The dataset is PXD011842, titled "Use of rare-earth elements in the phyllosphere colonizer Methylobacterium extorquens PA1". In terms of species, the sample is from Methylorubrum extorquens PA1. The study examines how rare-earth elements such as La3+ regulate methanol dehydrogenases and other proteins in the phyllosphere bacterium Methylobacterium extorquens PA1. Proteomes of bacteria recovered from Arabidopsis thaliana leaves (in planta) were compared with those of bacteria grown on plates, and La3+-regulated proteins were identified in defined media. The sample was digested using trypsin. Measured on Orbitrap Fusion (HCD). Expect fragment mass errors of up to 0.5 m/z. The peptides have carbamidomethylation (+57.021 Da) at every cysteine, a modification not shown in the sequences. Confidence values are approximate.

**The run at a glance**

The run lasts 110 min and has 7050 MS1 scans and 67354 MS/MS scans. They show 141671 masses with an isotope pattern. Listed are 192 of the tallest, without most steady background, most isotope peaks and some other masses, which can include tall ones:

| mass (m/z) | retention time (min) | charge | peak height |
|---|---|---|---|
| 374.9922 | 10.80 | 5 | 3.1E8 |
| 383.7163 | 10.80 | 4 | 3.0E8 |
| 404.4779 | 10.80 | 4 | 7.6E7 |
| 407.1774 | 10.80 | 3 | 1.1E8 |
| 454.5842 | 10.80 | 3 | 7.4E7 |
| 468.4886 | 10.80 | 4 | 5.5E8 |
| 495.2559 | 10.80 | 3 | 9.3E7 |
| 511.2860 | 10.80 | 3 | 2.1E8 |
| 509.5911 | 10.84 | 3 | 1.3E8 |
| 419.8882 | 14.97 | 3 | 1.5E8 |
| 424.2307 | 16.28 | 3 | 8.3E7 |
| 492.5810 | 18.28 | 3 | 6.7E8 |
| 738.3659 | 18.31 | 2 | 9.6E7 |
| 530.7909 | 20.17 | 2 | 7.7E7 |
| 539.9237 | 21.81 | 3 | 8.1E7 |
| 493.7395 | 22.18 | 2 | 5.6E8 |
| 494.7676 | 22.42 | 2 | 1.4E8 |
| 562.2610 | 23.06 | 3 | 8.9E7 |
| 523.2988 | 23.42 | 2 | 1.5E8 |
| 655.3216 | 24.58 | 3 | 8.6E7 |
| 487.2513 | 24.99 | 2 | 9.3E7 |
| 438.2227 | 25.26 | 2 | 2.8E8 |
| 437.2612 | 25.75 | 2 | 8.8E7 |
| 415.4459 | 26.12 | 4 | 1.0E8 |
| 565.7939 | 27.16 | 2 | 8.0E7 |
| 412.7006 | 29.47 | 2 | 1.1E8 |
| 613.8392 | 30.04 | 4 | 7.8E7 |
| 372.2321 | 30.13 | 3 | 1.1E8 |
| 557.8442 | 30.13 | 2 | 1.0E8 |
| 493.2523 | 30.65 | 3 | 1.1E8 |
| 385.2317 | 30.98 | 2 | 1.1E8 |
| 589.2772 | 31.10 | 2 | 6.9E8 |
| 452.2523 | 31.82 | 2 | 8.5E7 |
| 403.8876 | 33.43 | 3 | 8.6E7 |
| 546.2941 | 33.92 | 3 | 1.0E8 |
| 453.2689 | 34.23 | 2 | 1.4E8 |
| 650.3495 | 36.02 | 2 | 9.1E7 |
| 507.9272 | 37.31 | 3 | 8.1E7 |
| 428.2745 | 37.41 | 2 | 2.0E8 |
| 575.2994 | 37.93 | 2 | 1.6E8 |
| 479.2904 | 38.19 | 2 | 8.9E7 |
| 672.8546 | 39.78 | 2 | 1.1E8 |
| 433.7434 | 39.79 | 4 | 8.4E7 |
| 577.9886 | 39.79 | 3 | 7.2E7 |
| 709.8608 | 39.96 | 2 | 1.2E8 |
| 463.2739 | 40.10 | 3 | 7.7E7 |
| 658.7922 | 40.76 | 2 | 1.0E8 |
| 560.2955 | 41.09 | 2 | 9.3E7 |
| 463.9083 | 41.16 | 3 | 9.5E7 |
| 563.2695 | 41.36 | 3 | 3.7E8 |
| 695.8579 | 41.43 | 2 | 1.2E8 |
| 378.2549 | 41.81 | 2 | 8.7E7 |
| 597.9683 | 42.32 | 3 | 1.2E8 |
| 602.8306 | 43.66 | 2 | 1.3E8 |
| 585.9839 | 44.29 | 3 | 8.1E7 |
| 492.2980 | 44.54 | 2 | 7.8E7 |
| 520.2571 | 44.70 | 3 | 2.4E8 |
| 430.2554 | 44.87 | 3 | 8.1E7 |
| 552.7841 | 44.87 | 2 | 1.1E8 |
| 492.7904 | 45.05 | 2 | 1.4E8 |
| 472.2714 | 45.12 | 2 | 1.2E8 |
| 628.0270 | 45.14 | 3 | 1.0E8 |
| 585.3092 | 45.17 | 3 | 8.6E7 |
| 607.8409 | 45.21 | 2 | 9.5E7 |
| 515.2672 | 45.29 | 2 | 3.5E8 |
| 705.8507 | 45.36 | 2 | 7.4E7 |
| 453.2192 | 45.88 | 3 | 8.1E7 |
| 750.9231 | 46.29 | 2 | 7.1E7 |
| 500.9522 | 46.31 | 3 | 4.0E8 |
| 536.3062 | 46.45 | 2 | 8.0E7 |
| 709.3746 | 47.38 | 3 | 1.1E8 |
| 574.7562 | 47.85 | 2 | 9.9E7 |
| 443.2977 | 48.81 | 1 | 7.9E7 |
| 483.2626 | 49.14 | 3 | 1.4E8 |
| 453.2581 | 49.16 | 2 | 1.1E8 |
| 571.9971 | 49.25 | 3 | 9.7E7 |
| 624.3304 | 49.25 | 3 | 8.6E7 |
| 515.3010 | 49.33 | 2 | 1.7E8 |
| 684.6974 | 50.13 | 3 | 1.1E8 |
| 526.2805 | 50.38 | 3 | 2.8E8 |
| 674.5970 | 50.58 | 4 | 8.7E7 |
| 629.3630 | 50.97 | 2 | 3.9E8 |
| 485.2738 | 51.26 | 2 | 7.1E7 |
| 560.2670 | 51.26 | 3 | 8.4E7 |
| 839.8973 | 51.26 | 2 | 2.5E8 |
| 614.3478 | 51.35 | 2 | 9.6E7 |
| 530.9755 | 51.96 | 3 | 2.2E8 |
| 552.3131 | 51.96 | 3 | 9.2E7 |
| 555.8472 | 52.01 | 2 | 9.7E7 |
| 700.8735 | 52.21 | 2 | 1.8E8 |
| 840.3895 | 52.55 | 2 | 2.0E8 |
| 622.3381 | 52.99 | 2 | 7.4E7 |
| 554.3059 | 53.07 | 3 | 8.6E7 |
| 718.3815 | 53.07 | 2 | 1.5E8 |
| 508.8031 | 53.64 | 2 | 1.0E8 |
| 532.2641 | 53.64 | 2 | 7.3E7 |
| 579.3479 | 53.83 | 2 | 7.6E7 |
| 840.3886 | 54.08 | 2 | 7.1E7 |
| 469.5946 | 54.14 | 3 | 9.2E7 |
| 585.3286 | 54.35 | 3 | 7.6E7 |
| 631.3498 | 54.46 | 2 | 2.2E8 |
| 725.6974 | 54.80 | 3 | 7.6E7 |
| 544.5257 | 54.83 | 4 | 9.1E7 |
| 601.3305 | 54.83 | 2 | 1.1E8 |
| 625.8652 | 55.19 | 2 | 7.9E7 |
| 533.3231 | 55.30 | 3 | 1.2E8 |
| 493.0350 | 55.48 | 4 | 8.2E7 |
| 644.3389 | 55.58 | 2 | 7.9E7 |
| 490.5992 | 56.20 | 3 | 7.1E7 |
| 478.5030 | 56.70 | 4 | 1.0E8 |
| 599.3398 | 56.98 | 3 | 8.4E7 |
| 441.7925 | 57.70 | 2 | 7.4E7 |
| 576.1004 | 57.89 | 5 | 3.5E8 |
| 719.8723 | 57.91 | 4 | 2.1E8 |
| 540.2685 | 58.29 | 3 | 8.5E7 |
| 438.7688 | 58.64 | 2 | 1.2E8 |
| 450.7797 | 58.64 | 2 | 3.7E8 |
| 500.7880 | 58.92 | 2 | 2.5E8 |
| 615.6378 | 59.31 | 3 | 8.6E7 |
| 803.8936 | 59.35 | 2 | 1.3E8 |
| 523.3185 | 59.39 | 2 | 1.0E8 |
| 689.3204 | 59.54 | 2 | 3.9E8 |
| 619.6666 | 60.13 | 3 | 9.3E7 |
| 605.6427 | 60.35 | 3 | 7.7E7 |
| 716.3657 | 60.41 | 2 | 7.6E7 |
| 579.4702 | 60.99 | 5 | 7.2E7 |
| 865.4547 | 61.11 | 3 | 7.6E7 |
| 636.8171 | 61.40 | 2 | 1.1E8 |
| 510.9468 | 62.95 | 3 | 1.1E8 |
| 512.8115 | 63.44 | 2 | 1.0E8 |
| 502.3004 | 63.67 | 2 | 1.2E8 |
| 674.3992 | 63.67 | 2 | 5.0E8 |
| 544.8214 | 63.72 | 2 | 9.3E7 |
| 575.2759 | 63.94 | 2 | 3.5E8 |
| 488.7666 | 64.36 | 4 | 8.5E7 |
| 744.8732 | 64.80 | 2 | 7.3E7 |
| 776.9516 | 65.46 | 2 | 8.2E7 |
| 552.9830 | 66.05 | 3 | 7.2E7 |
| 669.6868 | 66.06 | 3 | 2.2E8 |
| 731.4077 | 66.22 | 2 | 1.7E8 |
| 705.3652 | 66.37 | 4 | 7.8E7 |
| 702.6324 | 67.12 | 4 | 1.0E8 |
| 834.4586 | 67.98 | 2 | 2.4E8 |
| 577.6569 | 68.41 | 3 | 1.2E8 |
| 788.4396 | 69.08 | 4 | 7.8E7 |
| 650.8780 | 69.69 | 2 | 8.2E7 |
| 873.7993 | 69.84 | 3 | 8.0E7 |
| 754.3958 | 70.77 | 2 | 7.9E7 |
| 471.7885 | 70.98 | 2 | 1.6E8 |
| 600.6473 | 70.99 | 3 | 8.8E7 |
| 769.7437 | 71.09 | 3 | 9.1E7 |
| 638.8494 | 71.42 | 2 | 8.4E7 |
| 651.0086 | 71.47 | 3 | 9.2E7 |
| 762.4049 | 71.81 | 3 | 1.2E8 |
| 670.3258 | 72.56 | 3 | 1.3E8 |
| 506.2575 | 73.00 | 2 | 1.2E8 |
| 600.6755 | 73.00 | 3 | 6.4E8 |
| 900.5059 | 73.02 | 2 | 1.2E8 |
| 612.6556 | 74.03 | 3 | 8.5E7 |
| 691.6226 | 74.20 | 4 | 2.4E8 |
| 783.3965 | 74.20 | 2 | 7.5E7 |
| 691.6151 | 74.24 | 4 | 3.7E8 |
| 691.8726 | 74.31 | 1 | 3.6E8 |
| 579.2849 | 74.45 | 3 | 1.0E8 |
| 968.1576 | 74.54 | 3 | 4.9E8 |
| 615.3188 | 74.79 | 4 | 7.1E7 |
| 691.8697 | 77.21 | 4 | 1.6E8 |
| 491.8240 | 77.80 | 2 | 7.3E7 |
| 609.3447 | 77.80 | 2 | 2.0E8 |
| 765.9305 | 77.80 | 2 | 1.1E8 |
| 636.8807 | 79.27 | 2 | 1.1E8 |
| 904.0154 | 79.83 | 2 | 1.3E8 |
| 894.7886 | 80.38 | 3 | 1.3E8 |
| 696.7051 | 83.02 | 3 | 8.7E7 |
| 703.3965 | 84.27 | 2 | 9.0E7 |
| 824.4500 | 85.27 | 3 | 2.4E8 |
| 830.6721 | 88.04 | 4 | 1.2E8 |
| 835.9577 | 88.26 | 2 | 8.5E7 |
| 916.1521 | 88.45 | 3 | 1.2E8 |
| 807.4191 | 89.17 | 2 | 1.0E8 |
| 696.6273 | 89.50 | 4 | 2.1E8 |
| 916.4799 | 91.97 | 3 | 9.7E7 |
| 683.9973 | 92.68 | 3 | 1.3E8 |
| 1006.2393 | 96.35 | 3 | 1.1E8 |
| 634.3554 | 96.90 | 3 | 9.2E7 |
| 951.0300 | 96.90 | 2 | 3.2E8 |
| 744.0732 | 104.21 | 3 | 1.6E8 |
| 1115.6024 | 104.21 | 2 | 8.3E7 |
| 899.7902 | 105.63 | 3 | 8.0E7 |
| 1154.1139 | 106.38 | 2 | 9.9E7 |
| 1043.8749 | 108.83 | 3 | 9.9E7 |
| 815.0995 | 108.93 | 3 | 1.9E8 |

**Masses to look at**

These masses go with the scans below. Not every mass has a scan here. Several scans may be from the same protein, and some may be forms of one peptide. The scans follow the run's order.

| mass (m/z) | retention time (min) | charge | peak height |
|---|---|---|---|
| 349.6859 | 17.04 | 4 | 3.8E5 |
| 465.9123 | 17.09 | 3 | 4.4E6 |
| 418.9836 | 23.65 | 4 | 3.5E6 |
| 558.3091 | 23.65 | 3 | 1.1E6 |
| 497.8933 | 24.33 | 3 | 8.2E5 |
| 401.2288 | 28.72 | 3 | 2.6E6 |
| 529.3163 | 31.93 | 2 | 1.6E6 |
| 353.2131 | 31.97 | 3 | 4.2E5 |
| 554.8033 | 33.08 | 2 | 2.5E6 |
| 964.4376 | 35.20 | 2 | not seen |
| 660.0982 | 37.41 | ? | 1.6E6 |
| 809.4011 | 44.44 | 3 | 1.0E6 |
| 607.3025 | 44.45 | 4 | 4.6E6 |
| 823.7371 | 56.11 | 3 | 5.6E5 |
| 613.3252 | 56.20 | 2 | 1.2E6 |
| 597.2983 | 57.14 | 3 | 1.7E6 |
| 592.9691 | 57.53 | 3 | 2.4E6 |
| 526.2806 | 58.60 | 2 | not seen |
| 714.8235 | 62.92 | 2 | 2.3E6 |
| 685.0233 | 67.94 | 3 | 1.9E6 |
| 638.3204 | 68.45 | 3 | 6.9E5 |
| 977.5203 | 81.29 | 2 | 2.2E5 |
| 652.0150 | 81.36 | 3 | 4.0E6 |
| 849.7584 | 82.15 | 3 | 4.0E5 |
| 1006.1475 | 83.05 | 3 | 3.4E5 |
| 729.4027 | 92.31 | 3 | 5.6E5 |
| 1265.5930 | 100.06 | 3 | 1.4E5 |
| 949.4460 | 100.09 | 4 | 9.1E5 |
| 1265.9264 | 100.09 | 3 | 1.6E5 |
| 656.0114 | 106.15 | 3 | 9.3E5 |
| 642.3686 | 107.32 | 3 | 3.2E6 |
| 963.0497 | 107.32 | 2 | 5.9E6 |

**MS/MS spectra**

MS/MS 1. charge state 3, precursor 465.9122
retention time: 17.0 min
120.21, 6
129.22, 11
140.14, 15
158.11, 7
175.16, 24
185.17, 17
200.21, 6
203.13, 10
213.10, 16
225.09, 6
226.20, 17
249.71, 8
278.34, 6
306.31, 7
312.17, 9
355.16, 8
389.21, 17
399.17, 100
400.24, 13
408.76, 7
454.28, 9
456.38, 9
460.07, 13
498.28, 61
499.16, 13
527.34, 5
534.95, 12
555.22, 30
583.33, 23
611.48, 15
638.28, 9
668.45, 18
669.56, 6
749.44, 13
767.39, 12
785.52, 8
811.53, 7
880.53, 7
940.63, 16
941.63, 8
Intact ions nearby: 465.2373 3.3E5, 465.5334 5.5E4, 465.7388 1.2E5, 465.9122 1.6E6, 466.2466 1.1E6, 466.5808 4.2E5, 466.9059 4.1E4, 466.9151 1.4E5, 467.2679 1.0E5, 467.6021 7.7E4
Best hit: ETPKEAEIVSHR - 0.99
Source protein: Proline--tRNA ligase (proS, A9W1L5, Methylorubrum extorquens)
Identified fragments: 158.11 y1-NH3+, 175.16 y1+, 200.21 y3++, 203.13 a2+, 213.10 b2-H2O+, 249.71 y4++, 306.31 y5++, 312.17 y2+, 399.17 y3+, 400.24 y3+ 13C, 456.38 b4+, 460.07 precursor-H2O+++, 498.28 y4+, 499.16 y4+ 13C, 534.95 y9++, 583.33 y10++, 611.48 y5+ or b11++, 638.28 b6-H2O+, 767.39 b7-H2O+, 785.52 b7+, 811.53 y7+, 880.53 b8-H2O+, 940.63 y8+, 941.63 y8+ 13C

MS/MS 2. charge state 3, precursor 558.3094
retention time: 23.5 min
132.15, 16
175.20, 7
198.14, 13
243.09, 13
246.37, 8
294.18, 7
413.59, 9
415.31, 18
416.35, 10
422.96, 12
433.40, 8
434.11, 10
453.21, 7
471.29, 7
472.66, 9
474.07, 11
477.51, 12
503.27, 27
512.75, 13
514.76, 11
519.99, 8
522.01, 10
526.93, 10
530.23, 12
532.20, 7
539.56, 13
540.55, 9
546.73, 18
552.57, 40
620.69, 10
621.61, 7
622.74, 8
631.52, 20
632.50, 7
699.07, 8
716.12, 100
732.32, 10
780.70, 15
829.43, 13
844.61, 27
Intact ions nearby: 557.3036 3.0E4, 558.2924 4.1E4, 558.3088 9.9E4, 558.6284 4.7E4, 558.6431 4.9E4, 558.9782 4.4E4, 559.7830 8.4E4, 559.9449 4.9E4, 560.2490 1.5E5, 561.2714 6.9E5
Best hit: IYRPAKDPTQSGLAR - 0.99
Source protein: ETC complex I subunit (BK022_03090, A0A1S1P4B8, Methylorubrum extorquens)
Identified fragments: 175.20 y1+, 246.37 y2+, 415.31 y8++ or b3-H2O+, 422.96 b7++, 433.40 b3+, 471.29 b8++, 472.66 y9++, 503.27 y5+, 512.75 b9-H2O++, 522.01 b9++, 530.23 b4+, 552.57 precursor-H2O+++, 631.52 y6+, 632.50 y6+ 13C, 699.07 y13++, 732.32 y7+, 780.70 y14++, 829.43 y8+, 844.61 b7+

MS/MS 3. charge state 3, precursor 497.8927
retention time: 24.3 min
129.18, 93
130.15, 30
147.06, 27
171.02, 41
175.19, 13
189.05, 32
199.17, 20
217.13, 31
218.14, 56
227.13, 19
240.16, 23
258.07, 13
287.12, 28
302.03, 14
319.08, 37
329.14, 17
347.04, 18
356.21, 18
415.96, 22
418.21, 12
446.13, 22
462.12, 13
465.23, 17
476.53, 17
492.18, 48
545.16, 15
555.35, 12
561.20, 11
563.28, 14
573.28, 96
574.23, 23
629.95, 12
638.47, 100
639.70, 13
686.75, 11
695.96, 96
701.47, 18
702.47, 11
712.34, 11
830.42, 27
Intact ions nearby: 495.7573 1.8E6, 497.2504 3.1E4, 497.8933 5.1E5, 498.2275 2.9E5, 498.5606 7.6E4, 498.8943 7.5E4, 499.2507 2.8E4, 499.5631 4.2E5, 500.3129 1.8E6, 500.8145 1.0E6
Best hit: EAGNMVDLDSDPTK - 0.60
Source protein: Potassium-transporting ATPase ATP-binding subunit (kdpB, A0A1S1P1T6, Methylorubrum extorquens), if the peptide is right
Identified fragments: 129.18 y1-H2O+, 147.06 y1+, 240.16 b3-H2O+, 258.07 b3+, 415.96 b8++, 446.13 y8++, 492.18 precursor-H2O+++, 561.20 y10++, 830.42 b8+

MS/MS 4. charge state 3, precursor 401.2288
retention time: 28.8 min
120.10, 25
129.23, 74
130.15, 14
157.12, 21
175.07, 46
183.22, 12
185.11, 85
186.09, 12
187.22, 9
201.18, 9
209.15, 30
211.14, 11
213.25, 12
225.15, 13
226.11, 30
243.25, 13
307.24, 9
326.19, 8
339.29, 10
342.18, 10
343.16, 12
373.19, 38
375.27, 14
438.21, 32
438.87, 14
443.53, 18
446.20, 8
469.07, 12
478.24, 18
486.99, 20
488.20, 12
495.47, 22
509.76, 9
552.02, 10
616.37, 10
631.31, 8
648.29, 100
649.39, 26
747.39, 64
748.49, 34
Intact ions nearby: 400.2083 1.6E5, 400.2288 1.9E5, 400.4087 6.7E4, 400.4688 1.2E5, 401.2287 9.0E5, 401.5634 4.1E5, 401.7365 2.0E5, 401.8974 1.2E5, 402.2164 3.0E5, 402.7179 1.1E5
Best hit: VLNKVCDVVR - 0.99
Source protein: Proline--tRNA ligase (proS, A9W1L5, Methylorubrum extorquens)
Identified fragments: 157.12 y1-H2O+, 175.07 y1+, 185.11 a2+, 213.25 b2+, 373.19 y3+, 438.21 y7++, 495.47 y8++, 552.02 y9++, 648.29 y5+, 649.39 y5+ 13C, 747.39 y6+, 748.49 y6+ 13C

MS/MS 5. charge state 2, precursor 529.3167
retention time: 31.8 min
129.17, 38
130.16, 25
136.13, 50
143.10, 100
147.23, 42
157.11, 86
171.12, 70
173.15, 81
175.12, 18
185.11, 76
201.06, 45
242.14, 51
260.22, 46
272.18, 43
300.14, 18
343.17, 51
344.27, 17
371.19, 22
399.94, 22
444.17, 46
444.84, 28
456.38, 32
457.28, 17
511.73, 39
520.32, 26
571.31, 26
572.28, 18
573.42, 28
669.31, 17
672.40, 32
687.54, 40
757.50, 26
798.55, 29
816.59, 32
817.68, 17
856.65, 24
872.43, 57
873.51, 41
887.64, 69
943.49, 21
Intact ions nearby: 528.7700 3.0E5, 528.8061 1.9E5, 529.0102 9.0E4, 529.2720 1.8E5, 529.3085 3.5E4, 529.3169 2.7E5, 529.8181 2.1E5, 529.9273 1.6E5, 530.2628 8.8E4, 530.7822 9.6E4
Best hit: GLAEGKIELK - 0.99
Source protein: Proline--tRNA ligase (proS, A9W1L5, Methylorubrum extorquens)
Identified fragments: 129.17 y1-H2O+, 143.10 a2+, 147.23 y1+, 171.12 b2+, 242.14 b3+, 260.22 y2+, 371.19 b4+, 399.94 b8++ or y7-H2O++, 456.38 b9++, 520.32 precursor-H2O++, 687.54 y6+, 798.55 b8+, 816.59 y7+, 817.68 y7+ 13C, 887.64 y8+

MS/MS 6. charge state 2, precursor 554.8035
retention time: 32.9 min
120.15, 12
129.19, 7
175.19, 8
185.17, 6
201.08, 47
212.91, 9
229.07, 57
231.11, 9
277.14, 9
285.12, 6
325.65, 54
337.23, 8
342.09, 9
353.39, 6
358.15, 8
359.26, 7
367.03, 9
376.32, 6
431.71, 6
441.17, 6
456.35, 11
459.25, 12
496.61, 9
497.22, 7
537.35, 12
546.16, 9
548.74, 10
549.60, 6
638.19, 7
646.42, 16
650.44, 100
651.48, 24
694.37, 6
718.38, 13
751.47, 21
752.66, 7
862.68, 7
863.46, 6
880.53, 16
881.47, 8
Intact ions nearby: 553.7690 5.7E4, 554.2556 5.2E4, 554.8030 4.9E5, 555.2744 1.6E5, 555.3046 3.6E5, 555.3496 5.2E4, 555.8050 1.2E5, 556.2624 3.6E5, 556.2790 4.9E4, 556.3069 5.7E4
Best hit: VEETPPPIAR - 0.99
Source protein: ETC complex I subunit (BK022_03090, A0A1S1P4B8, Methylorubrum extorquens)
Identified fragments: 175.19 y1+, 201.08 a2+, 229.07 b2+, 277.14 y5++, 325.65 y6++, 358.15 b3+, 359.26 y3+, 376.32 y7++, 441.17 b4-H2O+, 456.35 y4+, 459.25 b4+, 546.16 precursor-H2O++, 650.44 y6+, 651.48 y6+ 13C, 751.47 y7+, 752.66 y7+ 13C, 880.53 y8+, 881.47 y8+ 13C

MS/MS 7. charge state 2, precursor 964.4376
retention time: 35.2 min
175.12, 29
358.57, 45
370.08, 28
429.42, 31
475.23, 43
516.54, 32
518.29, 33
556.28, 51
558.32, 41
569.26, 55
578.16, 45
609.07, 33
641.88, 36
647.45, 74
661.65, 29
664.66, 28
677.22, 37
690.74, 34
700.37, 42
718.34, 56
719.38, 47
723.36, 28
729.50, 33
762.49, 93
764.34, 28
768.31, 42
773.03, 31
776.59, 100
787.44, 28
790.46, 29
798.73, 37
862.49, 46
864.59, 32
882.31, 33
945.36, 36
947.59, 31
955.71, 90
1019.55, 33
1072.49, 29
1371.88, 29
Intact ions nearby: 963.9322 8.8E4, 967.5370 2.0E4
Best hit: not identified

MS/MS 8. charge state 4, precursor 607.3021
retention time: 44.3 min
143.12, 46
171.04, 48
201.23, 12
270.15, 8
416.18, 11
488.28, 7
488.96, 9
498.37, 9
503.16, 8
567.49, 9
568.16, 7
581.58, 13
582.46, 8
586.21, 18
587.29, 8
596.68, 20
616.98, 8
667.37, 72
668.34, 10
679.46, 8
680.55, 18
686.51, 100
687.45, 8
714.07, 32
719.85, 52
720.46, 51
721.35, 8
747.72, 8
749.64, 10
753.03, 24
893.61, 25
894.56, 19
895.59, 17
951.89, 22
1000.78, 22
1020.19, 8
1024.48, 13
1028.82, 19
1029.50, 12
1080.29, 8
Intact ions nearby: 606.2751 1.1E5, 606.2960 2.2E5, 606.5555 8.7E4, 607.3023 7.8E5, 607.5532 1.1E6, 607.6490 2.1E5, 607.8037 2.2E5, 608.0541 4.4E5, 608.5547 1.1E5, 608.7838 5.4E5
Best hit: AVVTGPDGSERPVHMGSYGIGPSR - 0.99
Source protein: Proline--tRNA ligase (proS, A9W1L5, Methylorubrum extorquens)
Identified fragments: 143.12 a2+, 171.04 b2+, 270.15 b3+, 416.18 y4+, 568.16 y6-H2O+, 581.58 y11++, 586.21 y6+, 587.29 y6+ 13C, 667.37 y19+++, 679.46 y13++, 719.85 y21+++, 753.03 y22+++, 893.61 y9+, 951.89 y18++, 1024.48 y10+, 1028.82 y20++

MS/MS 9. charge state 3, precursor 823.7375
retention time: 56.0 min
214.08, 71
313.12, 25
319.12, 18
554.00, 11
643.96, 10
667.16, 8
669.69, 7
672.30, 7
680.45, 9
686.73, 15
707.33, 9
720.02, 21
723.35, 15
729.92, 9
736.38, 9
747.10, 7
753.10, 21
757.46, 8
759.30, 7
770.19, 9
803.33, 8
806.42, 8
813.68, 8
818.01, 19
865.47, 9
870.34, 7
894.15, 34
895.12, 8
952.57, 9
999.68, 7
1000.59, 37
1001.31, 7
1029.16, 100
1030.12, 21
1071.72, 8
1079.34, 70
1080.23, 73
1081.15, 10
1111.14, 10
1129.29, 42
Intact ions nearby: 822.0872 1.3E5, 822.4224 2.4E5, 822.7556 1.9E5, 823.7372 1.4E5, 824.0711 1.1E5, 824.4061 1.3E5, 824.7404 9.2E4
Best hit: [+43.0058]-AVVTGPDGSERPVHMGSYGIGPSR - 0.35
Source protein: Proline--tRNA ligase (proS, A9W1L5, Methylorubrum extorquens), if the peptide is right
Identified fragments: 214.08 b2+, 313.12 b3+, 667.16 y19+++, 720.02 y21+++, 723.35 b14++, 753.10 y22+++, 757.46 y14++, 865.47 y16++, 894.15 y17++, 1079.34 y21++

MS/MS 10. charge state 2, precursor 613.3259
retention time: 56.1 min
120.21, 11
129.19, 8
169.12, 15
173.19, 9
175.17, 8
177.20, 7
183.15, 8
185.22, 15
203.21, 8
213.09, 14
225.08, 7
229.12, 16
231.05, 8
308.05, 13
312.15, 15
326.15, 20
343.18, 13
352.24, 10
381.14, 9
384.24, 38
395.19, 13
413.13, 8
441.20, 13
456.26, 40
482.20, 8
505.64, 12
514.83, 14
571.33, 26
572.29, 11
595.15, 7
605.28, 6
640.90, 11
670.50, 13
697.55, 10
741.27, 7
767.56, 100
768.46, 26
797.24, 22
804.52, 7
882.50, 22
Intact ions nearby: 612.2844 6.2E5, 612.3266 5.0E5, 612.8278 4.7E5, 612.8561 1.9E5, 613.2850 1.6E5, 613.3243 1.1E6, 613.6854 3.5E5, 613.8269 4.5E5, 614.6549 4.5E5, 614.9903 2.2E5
Best hit: ETLDPVDLPAR - 0.99
Source protein: Proline--tRNA ligase (proS, A9W1L5, Methylorubrum extorquens)
Identified fragments: 175.17 y1+, 203.21 a2+, 213.09 b2-H2O+, 229.12 y2-NH3+, 231.05 b2+, 326.15 b3-H2O+ or y3-NH3+, 343.18 y3+, 384.24 y7++, 441.20 b4-H2O+, 456.26 y4+, 571.33 y5+, 572.29 y5+ 13C, 670.50 y6+, 767.56 y7+, 768.46 y7+ 13C, 882.50 y8+

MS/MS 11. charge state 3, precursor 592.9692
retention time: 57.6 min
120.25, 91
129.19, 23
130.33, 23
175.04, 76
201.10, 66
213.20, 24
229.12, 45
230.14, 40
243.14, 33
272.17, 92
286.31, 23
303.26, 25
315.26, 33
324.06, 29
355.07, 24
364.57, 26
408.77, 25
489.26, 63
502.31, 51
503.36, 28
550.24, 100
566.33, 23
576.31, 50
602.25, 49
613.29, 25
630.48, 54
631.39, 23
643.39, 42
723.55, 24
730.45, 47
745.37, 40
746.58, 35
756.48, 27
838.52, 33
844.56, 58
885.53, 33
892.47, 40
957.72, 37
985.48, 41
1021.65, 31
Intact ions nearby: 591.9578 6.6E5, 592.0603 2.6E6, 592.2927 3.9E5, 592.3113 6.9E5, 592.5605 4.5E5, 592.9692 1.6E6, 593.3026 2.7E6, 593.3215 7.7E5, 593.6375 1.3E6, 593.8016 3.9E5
Best hit: TKQWVLEFDQTEPR - 0.99
Source protein: ETC complex I subunit (BK022_03090, A0A1S1P4B8, Methylorubrum extorquens)
Identified fragments: 120.25 imm F, 175.04 y1+, 201.10 y3++, 213.20 b2-NH3+, 272.17 y2+, 502.31 y4+, 613.29 y5-NH3+, 630.48 y5+, 631.39 y5+ 13C, 643.39 b5+, 745.37 y6+, 756.48 b6+, 838.52 y13++, 885.53 b7+, 892.47 y7+

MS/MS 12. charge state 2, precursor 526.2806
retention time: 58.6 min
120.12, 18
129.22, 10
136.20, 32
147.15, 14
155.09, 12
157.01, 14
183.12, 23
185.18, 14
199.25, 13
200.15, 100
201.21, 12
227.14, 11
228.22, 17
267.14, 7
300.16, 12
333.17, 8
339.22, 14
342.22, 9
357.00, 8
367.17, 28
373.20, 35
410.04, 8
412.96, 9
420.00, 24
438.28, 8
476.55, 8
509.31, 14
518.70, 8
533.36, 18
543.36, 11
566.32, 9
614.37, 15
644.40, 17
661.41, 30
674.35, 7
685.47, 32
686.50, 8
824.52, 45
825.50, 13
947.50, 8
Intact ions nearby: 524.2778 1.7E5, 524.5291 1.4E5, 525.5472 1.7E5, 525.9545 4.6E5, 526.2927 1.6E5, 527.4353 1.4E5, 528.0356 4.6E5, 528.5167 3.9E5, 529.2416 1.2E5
Best hit: NLYQISWK - 0.99
Source protein: Proline--tRNA ligase (proS, A9W1L5, Methylorubrum extorquens)
Identified fragments: 129.22 y1-H2O+, 136.20 imm Y, 147.15 y1+, 200.15 a2+, 228.22 b2+, 267.14 y4++, 333.17 y2+, 373.20 b3-H2O+, 412.96 y6++, 533.36 y4+, 614.37 b5-H2O+, 644.40 y5-NH3+, 661.41 y5+, 824.52 y6+, 825.50 y6+ 13C

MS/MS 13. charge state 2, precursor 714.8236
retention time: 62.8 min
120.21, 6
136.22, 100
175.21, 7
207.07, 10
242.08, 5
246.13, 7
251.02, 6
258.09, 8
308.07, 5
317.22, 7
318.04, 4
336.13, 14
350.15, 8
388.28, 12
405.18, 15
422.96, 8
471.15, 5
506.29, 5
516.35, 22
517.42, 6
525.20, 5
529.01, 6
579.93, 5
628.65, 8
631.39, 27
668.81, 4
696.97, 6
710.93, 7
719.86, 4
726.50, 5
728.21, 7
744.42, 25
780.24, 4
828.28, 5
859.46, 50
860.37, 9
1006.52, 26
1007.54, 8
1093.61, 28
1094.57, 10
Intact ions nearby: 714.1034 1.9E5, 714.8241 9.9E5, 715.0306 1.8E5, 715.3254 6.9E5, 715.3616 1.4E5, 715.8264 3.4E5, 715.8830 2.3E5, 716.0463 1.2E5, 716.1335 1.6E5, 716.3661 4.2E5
Best hit: DGYSFDIDQAAAR - 0.99
Source protein: Proline--tRNA ligase (proS, A9W1L5, Methylorubrum extorquens)
Identified fragments: 120.21 imm F, 136.22 imm Y, 175.21 y1+, 246.13 y2+, 308.07 a3+, 317.22 y3+, 336.13 b3+, 388.28 y4+, 405.18 b4-H2O+, 516.35 y5+, 517.42 y5+ 13C, 631.39 y6+, 726.50 y7-H2O+, 744.42 y7+, 780.24 b7-H2O+, 859.46 y8+, 860.37 y8+ 13C, 1006.52 y9+, 1007.54 y9+ 13C, 1093.61 y10+, 1094.57 y10+ 13C

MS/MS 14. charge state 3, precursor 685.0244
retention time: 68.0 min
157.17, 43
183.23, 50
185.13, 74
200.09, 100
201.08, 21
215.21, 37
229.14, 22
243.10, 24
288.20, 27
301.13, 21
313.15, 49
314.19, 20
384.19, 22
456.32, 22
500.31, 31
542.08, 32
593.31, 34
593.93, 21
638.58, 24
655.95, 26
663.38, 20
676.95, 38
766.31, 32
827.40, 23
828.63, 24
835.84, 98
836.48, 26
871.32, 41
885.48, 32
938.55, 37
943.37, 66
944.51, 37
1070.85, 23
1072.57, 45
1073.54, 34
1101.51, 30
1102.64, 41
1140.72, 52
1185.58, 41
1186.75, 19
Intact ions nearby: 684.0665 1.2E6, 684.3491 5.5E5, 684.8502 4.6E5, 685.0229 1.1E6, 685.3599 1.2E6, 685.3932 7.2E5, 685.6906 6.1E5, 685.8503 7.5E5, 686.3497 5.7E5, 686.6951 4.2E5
Best hit: AQIAPMVQLYTAEHPLDR - 0.90
Source protein: Nodulation protein L (maa, A0A1S1NW61, Methylorubrum extorquens)
Identified fragments: 157.17 y1-H2O+ or b3++, 200.09 b2+, 313.15 b3+, 384.19 b4+, 500.31 y4+, 766.31 y6+, 835.84 y14++, 871.32 y15++, 938.55 y8+, 1101.51 y9+

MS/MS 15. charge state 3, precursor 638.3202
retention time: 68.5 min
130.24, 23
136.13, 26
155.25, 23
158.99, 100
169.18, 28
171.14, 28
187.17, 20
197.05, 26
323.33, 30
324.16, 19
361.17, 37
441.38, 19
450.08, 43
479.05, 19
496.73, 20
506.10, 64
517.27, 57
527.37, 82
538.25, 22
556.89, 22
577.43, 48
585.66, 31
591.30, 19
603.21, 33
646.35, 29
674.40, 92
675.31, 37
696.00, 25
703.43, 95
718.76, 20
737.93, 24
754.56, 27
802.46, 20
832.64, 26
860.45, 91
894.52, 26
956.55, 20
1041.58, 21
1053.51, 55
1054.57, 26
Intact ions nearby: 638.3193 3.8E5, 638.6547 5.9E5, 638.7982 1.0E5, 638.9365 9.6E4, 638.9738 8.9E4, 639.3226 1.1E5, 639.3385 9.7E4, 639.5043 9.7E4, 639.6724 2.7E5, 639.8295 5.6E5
Best hit: FRSDPAWPGPVWGVGER - 0.99
Source protein: HIT family protein (BK022_27640, A0A1S1NLQ6, Methylorubrum extorquens)
Identified fragments: 158.99 imm W, 361.17 y3+, 441.38 y8-H2O++, 450.08 y8++, 479.05 y9++ or b8++, 506.10 b4+, 517.27 y5+, 527.37 y10++, 603.21 b5+, 646.35 a6+, 674.40 b6+, 675.31 b6+ 13C, 703.43 y6+, 802.46 y7+, 860.45 b7+, 956.55 y9+, 1053.51 y10+, 1054.57 y10+ 13C

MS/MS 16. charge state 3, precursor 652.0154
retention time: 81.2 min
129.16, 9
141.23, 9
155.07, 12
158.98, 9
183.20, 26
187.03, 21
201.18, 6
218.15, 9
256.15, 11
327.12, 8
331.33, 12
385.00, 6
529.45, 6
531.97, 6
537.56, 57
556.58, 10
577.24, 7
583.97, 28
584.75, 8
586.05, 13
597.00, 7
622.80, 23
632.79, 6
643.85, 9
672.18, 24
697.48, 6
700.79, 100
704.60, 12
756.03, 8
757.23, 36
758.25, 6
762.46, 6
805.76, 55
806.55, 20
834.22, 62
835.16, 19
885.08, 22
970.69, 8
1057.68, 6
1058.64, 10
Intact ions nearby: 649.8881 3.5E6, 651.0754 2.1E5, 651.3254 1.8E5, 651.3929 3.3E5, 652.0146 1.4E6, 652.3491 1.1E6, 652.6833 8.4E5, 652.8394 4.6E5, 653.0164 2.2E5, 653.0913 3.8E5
Best hit: ADTGPIGGDLSHEFIILAK - 0.99
Source protein: Proline--tRNA ligase (proS, A9W1L5, Methylorubrum extorquens)
Identified fragments: 129.16 y1-H2O+, 158.98 a2+, 187.03 b2+, 201.18 y2-NH3+, 218.15 y2+, 327.12 b4-H2O+, 331.33 y3+, 529.45 y9++, 537.56 y15+++, 556.58 y16+++, 586.05 y10++, 643.85 y11++, 672.18 y12++, 700.79 y13++, 704.60 y6+, 756.03 b15++, 757.23 y14++, 805.76 y15++, 834.22 y16++, 970.69 y8+, 1057.68 y9+

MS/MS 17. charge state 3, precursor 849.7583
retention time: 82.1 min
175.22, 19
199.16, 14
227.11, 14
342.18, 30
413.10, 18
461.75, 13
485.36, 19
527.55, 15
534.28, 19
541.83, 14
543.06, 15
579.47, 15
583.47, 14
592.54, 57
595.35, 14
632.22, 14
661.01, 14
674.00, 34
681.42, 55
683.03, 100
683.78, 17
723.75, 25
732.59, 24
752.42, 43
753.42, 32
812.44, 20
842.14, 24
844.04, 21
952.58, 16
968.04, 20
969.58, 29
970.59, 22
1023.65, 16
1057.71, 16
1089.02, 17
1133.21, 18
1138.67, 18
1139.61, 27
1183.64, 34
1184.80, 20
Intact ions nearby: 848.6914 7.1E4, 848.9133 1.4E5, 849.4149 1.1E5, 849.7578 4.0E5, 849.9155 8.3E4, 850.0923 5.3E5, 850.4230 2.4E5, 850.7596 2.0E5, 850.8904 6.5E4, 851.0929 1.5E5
Best hit: RPGLSELTDLTPEDASLAFEETR - 0.99
Source protein: HIT family protein (BK022_27640, A0A1S1NLQ6, Methylorubrum extorquens)
Identified fragments: 175.22 y1+, 485.36 b9++, 534.28 y4+, 541.83 b10++, 583.47 b11-H2O++, 592.54 b11++, 674.00 y12-H2O++, 681.42 y5+, 683.03 y12++, 752.42 y6+, 842.14 b16++, 844.04 precursor-H2O+++, 952.58 y8+, 969.58 b9+, 970.59 b9+ 13C, 1023.65 y9+, 1138.67 y10+, 1183.64 b11+, 1184.80 b11+ 13C

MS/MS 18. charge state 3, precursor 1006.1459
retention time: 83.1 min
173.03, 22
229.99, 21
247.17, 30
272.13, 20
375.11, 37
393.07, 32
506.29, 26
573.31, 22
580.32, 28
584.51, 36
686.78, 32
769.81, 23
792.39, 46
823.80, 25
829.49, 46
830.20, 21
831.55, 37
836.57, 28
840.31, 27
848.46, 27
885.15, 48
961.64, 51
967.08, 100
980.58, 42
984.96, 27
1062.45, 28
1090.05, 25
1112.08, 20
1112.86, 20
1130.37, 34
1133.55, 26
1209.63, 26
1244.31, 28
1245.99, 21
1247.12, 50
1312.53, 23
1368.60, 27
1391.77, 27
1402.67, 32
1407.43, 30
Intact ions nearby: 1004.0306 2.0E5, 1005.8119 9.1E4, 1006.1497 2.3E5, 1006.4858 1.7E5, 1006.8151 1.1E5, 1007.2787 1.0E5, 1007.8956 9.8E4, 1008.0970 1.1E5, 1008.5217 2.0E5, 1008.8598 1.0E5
Best hit: no reliable match

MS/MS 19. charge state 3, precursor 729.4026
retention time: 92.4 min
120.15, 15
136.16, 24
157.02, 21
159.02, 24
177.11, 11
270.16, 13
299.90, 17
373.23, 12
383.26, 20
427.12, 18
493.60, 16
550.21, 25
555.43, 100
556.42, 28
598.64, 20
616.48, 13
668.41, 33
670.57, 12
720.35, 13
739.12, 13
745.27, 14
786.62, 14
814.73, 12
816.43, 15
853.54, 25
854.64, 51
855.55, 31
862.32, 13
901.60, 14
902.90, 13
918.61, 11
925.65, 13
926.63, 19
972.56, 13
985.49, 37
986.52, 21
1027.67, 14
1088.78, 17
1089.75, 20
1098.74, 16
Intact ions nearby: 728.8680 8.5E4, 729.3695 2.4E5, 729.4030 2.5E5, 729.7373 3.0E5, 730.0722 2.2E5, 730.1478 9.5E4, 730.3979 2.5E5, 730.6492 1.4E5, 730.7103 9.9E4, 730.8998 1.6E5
Best hit: AGMIRQEAAGIYAWLPLGLR - 0.90
Source protein: Proline--tRNA ligase (proS, A9W1L5, Methylorubrum extorquens)
Identified fragments: 136.16 imm Y, 159.02 imm W, 373.23 b4+, 493.60 b10++, 550.21 b11++, 555.43 y5+, 556.42 y5+ 13C, 668.41 y6+, 786.62 b7+, 816.43 b15++, 854.64 y7+, 855.55 y7+ 13C, 925.65 y8+, 985.49 b10+, 986.52 b10+ 13C, 1088.78 y9+, 1098.74 b11+

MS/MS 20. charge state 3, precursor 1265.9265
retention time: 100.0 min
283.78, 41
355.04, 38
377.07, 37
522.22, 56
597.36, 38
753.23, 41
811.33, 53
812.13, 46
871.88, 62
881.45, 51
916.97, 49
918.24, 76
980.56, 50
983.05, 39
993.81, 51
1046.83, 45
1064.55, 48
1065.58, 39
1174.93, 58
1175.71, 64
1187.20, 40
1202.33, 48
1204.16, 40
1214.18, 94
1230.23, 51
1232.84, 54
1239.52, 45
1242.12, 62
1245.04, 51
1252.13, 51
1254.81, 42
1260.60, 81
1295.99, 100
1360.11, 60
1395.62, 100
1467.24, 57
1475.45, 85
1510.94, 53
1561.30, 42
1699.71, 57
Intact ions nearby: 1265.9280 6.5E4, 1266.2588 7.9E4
Best hit: unassigned

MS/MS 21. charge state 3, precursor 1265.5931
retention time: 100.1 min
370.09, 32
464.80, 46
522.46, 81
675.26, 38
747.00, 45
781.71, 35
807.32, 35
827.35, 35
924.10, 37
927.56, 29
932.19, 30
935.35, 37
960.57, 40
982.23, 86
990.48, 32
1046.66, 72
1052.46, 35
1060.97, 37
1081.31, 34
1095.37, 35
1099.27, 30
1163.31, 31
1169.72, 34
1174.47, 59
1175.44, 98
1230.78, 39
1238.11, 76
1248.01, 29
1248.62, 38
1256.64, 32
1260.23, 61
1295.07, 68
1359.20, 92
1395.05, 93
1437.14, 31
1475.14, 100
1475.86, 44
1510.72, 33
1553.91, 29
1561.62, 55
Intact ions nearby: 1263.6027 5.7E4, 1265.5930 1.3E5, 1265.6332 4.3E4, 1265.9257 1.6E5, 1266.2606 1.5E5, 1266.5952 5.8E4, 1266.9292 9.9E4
Best hit: VGDGACDTACAEIQAALETAGLSVLYDDRDERPGAK - 0.90
Source protein: Proline--tRNA ligase (proS, A9W1L5, Methylorubrum extorquens)
Identified fragments: 464.80 y8++, 522.46 y9++, 675.26 b7+, 982.23 y18++, 1046.66 y19++, 1174.47 y22++ or b33+++, 1175.44 y33+++, 1295.07 y24++, 1359.20 y25++, 1395.05 y26++, 1475.14 y27++, 1510.72 y28++

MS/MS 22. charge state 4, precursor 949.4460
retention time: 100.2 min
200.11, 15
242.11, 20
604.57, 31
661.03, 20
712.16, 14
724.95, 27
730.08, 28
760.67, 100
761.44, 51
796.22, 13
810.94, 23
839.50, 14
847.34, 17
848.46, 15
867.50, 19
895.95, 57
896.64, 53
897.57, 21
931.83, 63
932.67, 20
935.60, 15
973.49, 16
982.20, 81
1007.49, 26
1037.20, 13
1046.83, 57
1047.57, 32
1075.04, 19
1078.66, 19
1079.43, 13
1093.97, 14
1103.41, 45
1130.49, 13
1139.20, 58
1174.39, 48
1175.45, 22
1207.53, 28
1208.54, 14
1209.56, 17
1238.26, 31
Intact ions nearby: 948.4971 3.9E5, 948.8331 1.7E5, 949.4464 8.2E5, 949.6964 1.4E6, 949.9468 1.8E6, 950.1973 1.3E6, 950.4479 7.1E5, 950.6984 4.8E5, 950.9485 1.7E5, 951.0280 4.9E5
Best hit: VGDGACDTACAEIQAALETAGLSVLYDDRDERPGAK - 0.90
Source protein: Proline--tRNA ligase (proS, A9W1L5, Methylorubrum extorquens)
Identified fragments: 200.11 y2-H2O+, 604.57 b12++, 661.03 b13++, 724.95 b14++, 760.67 b15++, 796.22 b16++, 810.94 y14++, 847.34 b9+, 867.50 y15++, 895.95 y16++, 931.83 y17++, 982.20 y18++, 1007.49 b10+, 1046.83 y19++, 1078.66 b11+, 1103.41 y20++, 1174.39 y22++, 1207.53 b12+, 1208.54 b12+ 13C

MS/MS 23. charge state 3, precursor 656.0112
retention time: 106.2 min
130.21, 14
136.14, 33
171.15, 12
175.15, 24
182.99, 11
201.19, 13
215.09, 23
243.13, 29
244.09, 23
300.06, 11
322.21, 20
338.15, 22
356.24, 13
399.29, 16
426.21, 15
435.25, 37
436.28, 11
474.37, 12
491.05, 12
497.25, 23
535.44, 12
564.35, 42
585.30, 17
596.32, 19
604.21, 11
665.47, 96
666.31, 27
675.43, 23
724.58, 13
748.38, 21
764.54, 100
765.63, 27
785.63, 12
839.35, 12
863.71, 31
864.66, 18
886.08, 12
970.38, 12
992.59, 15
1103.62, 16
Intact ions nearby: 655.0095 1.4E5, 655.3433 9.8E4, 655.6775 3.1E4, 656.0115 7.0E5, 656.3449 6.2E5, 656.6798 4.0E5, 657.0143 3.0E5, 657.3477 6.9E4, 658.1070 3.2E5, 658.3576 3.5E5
Best hit: ELLYGPTAEEVVTEIFR - 0.99
Source protein: Proline--tRNA ligase (proS, A9W1L5, Methylorubrum extorquens)
Identified fragments: 136.14 imm Y, 175.15 y1+, 215.09 a2+, 243.13 b2+, 322.21 y2+, 338.15 b3-H2O+, 356.24 b3+, 435.25 y3+, 436.28 y3+ 13C, 497.25 y8++, 564.35 y4+, 665.47 y5+, 666.31 y5+ 13C, 724.58 y13++, 764.54 y6+, 765.63 y6+ 13C, 863.71 y7+, 864.66 y7+ 13C, 992.59 y8+, 1103.62 b10+ or y9-H2O+

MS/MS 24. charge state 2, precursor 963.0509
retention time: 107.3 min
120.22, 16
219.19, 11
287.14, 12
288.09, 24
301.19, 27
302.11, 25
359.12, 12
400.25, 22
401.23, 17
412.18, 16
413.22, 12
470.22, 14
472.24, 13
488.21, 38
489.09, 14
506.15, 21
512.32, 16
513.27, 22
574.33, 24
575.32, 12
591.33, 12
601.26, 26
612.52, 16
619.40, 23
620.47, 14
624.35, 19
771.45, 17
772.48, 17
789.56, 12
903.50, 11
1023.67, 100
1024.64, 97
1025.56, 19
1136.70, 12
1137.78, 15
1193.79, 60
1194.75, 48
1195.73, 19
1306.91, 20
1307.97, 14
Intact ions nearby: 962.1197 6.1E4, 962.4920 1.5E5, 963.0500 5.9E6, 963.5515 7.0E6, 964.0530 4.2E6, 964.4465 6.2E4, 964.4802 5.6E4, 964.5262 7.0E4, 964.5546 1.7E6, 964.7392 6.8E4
Best hit: FATADLIGLPWQVIVGPK - 0.99
Source protein: Proline--tRNA ligase (proS, A9W1L5, Methylorubrum extorquens)
Identified fragments: 219.19 b2+, 301.19 y3+, 400.25 y4+, 488.21 b5-H2O+, 489.09 b5-H2O+ 13C, 506.15 b5+, 512.32 y9++, 513.27 y5+, 591.33 a6+, 601.26 b6-H2O+, 612.52 y6+, 619.40 b6+, 771.45 b8-H2O+, 789.56 b8+, 1023.67 y9+, 1136.70 y10+, 1193.79 y11+, 1194.75 y11+ 13C, 1306.91 y12+, 1307.97 y12+ 13C

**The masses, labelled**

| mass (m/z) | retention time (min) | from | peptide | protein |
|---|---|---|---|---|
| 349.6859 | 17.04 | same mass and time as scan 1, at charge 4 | ETPKEAEIVSHR | proS |
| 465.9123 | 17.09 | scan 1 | ETPKEAEIVSHR | proS |
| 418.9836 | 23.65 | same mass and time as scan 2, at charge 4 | IYRPAKDPTQSGLAR | ETC complex I subunit (A0A1S1P4B8) |
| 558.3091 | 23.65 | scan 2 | IYRPAKDPTQSGLAR | ETC complex I subunit (A0A1S1P4B8) |
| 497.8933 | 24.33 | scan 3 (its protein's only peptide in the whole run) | EAGNMVDLDSDPTK (uncertain) | kdpB, if the peptide is right (rests on one peptide) |
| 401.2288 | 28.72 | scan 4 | VLNKVCDVVR | proS |
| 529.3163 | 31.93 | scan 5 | GLAEGKIELK | proS |
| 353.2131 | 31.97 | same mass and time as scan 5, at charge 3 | GLAEGKIELK | proS |
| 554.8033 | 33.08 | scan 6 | VEETPPPIAR | ETC complex I subunit (A0A1S1P4B8) |
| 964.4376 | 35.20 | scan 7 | unassigned | - |
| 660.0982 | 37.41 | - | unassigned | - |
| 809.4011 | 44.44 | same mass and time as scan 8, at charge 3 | AVVTGPDGSERPVHMGSYGIGPSR | proS |
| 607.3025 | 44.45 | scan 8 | AVVTGPDGSERPVHMGSYGIGPSR | proS |
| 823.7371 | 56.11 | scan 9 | [+43.0058]-AVVTGPDGSERPVHMGSYGIGPSR (only a guess) | proS, if the peptide is right |
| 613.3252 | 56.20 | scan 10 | ETLDPVDLPAR | proS |
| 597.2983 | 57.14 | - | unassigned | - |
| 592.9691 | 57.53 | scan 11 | TKQWVLEFDQTEPR | ETC complex I subunit (A0A1S1P4B8) |
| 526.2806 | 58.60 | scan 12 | NLYQISWK | proS |
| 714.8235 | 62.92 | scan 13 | DGYSFDIDQAAAR | proS |
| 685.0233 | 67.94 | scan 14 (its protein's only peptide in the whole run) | AQIAPMVQLYTAEHPLDR | maa (rests on one peptide) |
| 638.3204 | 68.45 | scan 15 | FRSDPAWPGPVWGVGER | HIT family protein (A0A1S1NLQ6) |
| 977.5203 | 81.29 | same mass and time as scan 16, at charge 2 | ADTGPIGGDLSHEFIILAK | proS |
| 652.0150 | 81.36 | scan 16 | ADTGPIGGDLSHEFIILAK | proS |
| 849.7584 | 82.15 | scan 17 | RPGLSELTDLTPEDASLAFEETR | HIT family protein (A0A1S1NLQ6) |
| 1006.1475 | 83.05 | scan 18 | unassigned | - |
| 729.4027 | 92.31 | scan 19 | AGMIRQEAAGIYAWLPLGLR | proS |
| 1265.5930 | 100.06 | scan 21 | VGDGACDTACAEIQAALETAGLSVLYDDRDERPGAK | proS |
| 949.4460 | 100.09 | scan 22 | VGDGACDTACAEIQAALETAGLSVLYDDRDERPGAK | proS |
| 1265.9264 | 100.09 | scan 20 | unassigned | - |
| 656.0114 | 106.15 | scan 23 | ELLYGPTAEEVVTEIFR | proS |
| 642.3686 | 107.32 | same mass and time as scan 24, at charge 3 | FATADLIGLPWQVIVGPK | proS |
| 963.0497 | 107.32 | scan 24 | FATADLIGLPWQVIVGPK | proS |

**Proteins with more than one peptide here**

- Scans 1, 4, 5, 8, 10, 12, 13, 16, 19, 21, 22, 23 and 24: 12 peptides of Proline--tRNA ligase (proS, A9W1L5, Methylorubrum extorquens). These scans cover residues 13-24, 29-58, 103-119, 131-138, 159-171, 197-215, 300-323, 356-419 and 427-437 of its 441 residues. Scan 9 may belong here too.
- Scans 2, 6 and 11: 3 peptides of ETC complex I subunit (BK022_03090, A0A1S1P4B8, Methylorubrum extorquens). These scans cover residues 6-34 and 75-84 of its 103 residues.
- Scans 15 and 17: 2 peptides of HIT family protein (BK022_27640, A0A1S1NLQ6, Methylorubrum extorquens). These scans cover residues 43-65 and 100-116 of its 138 residues.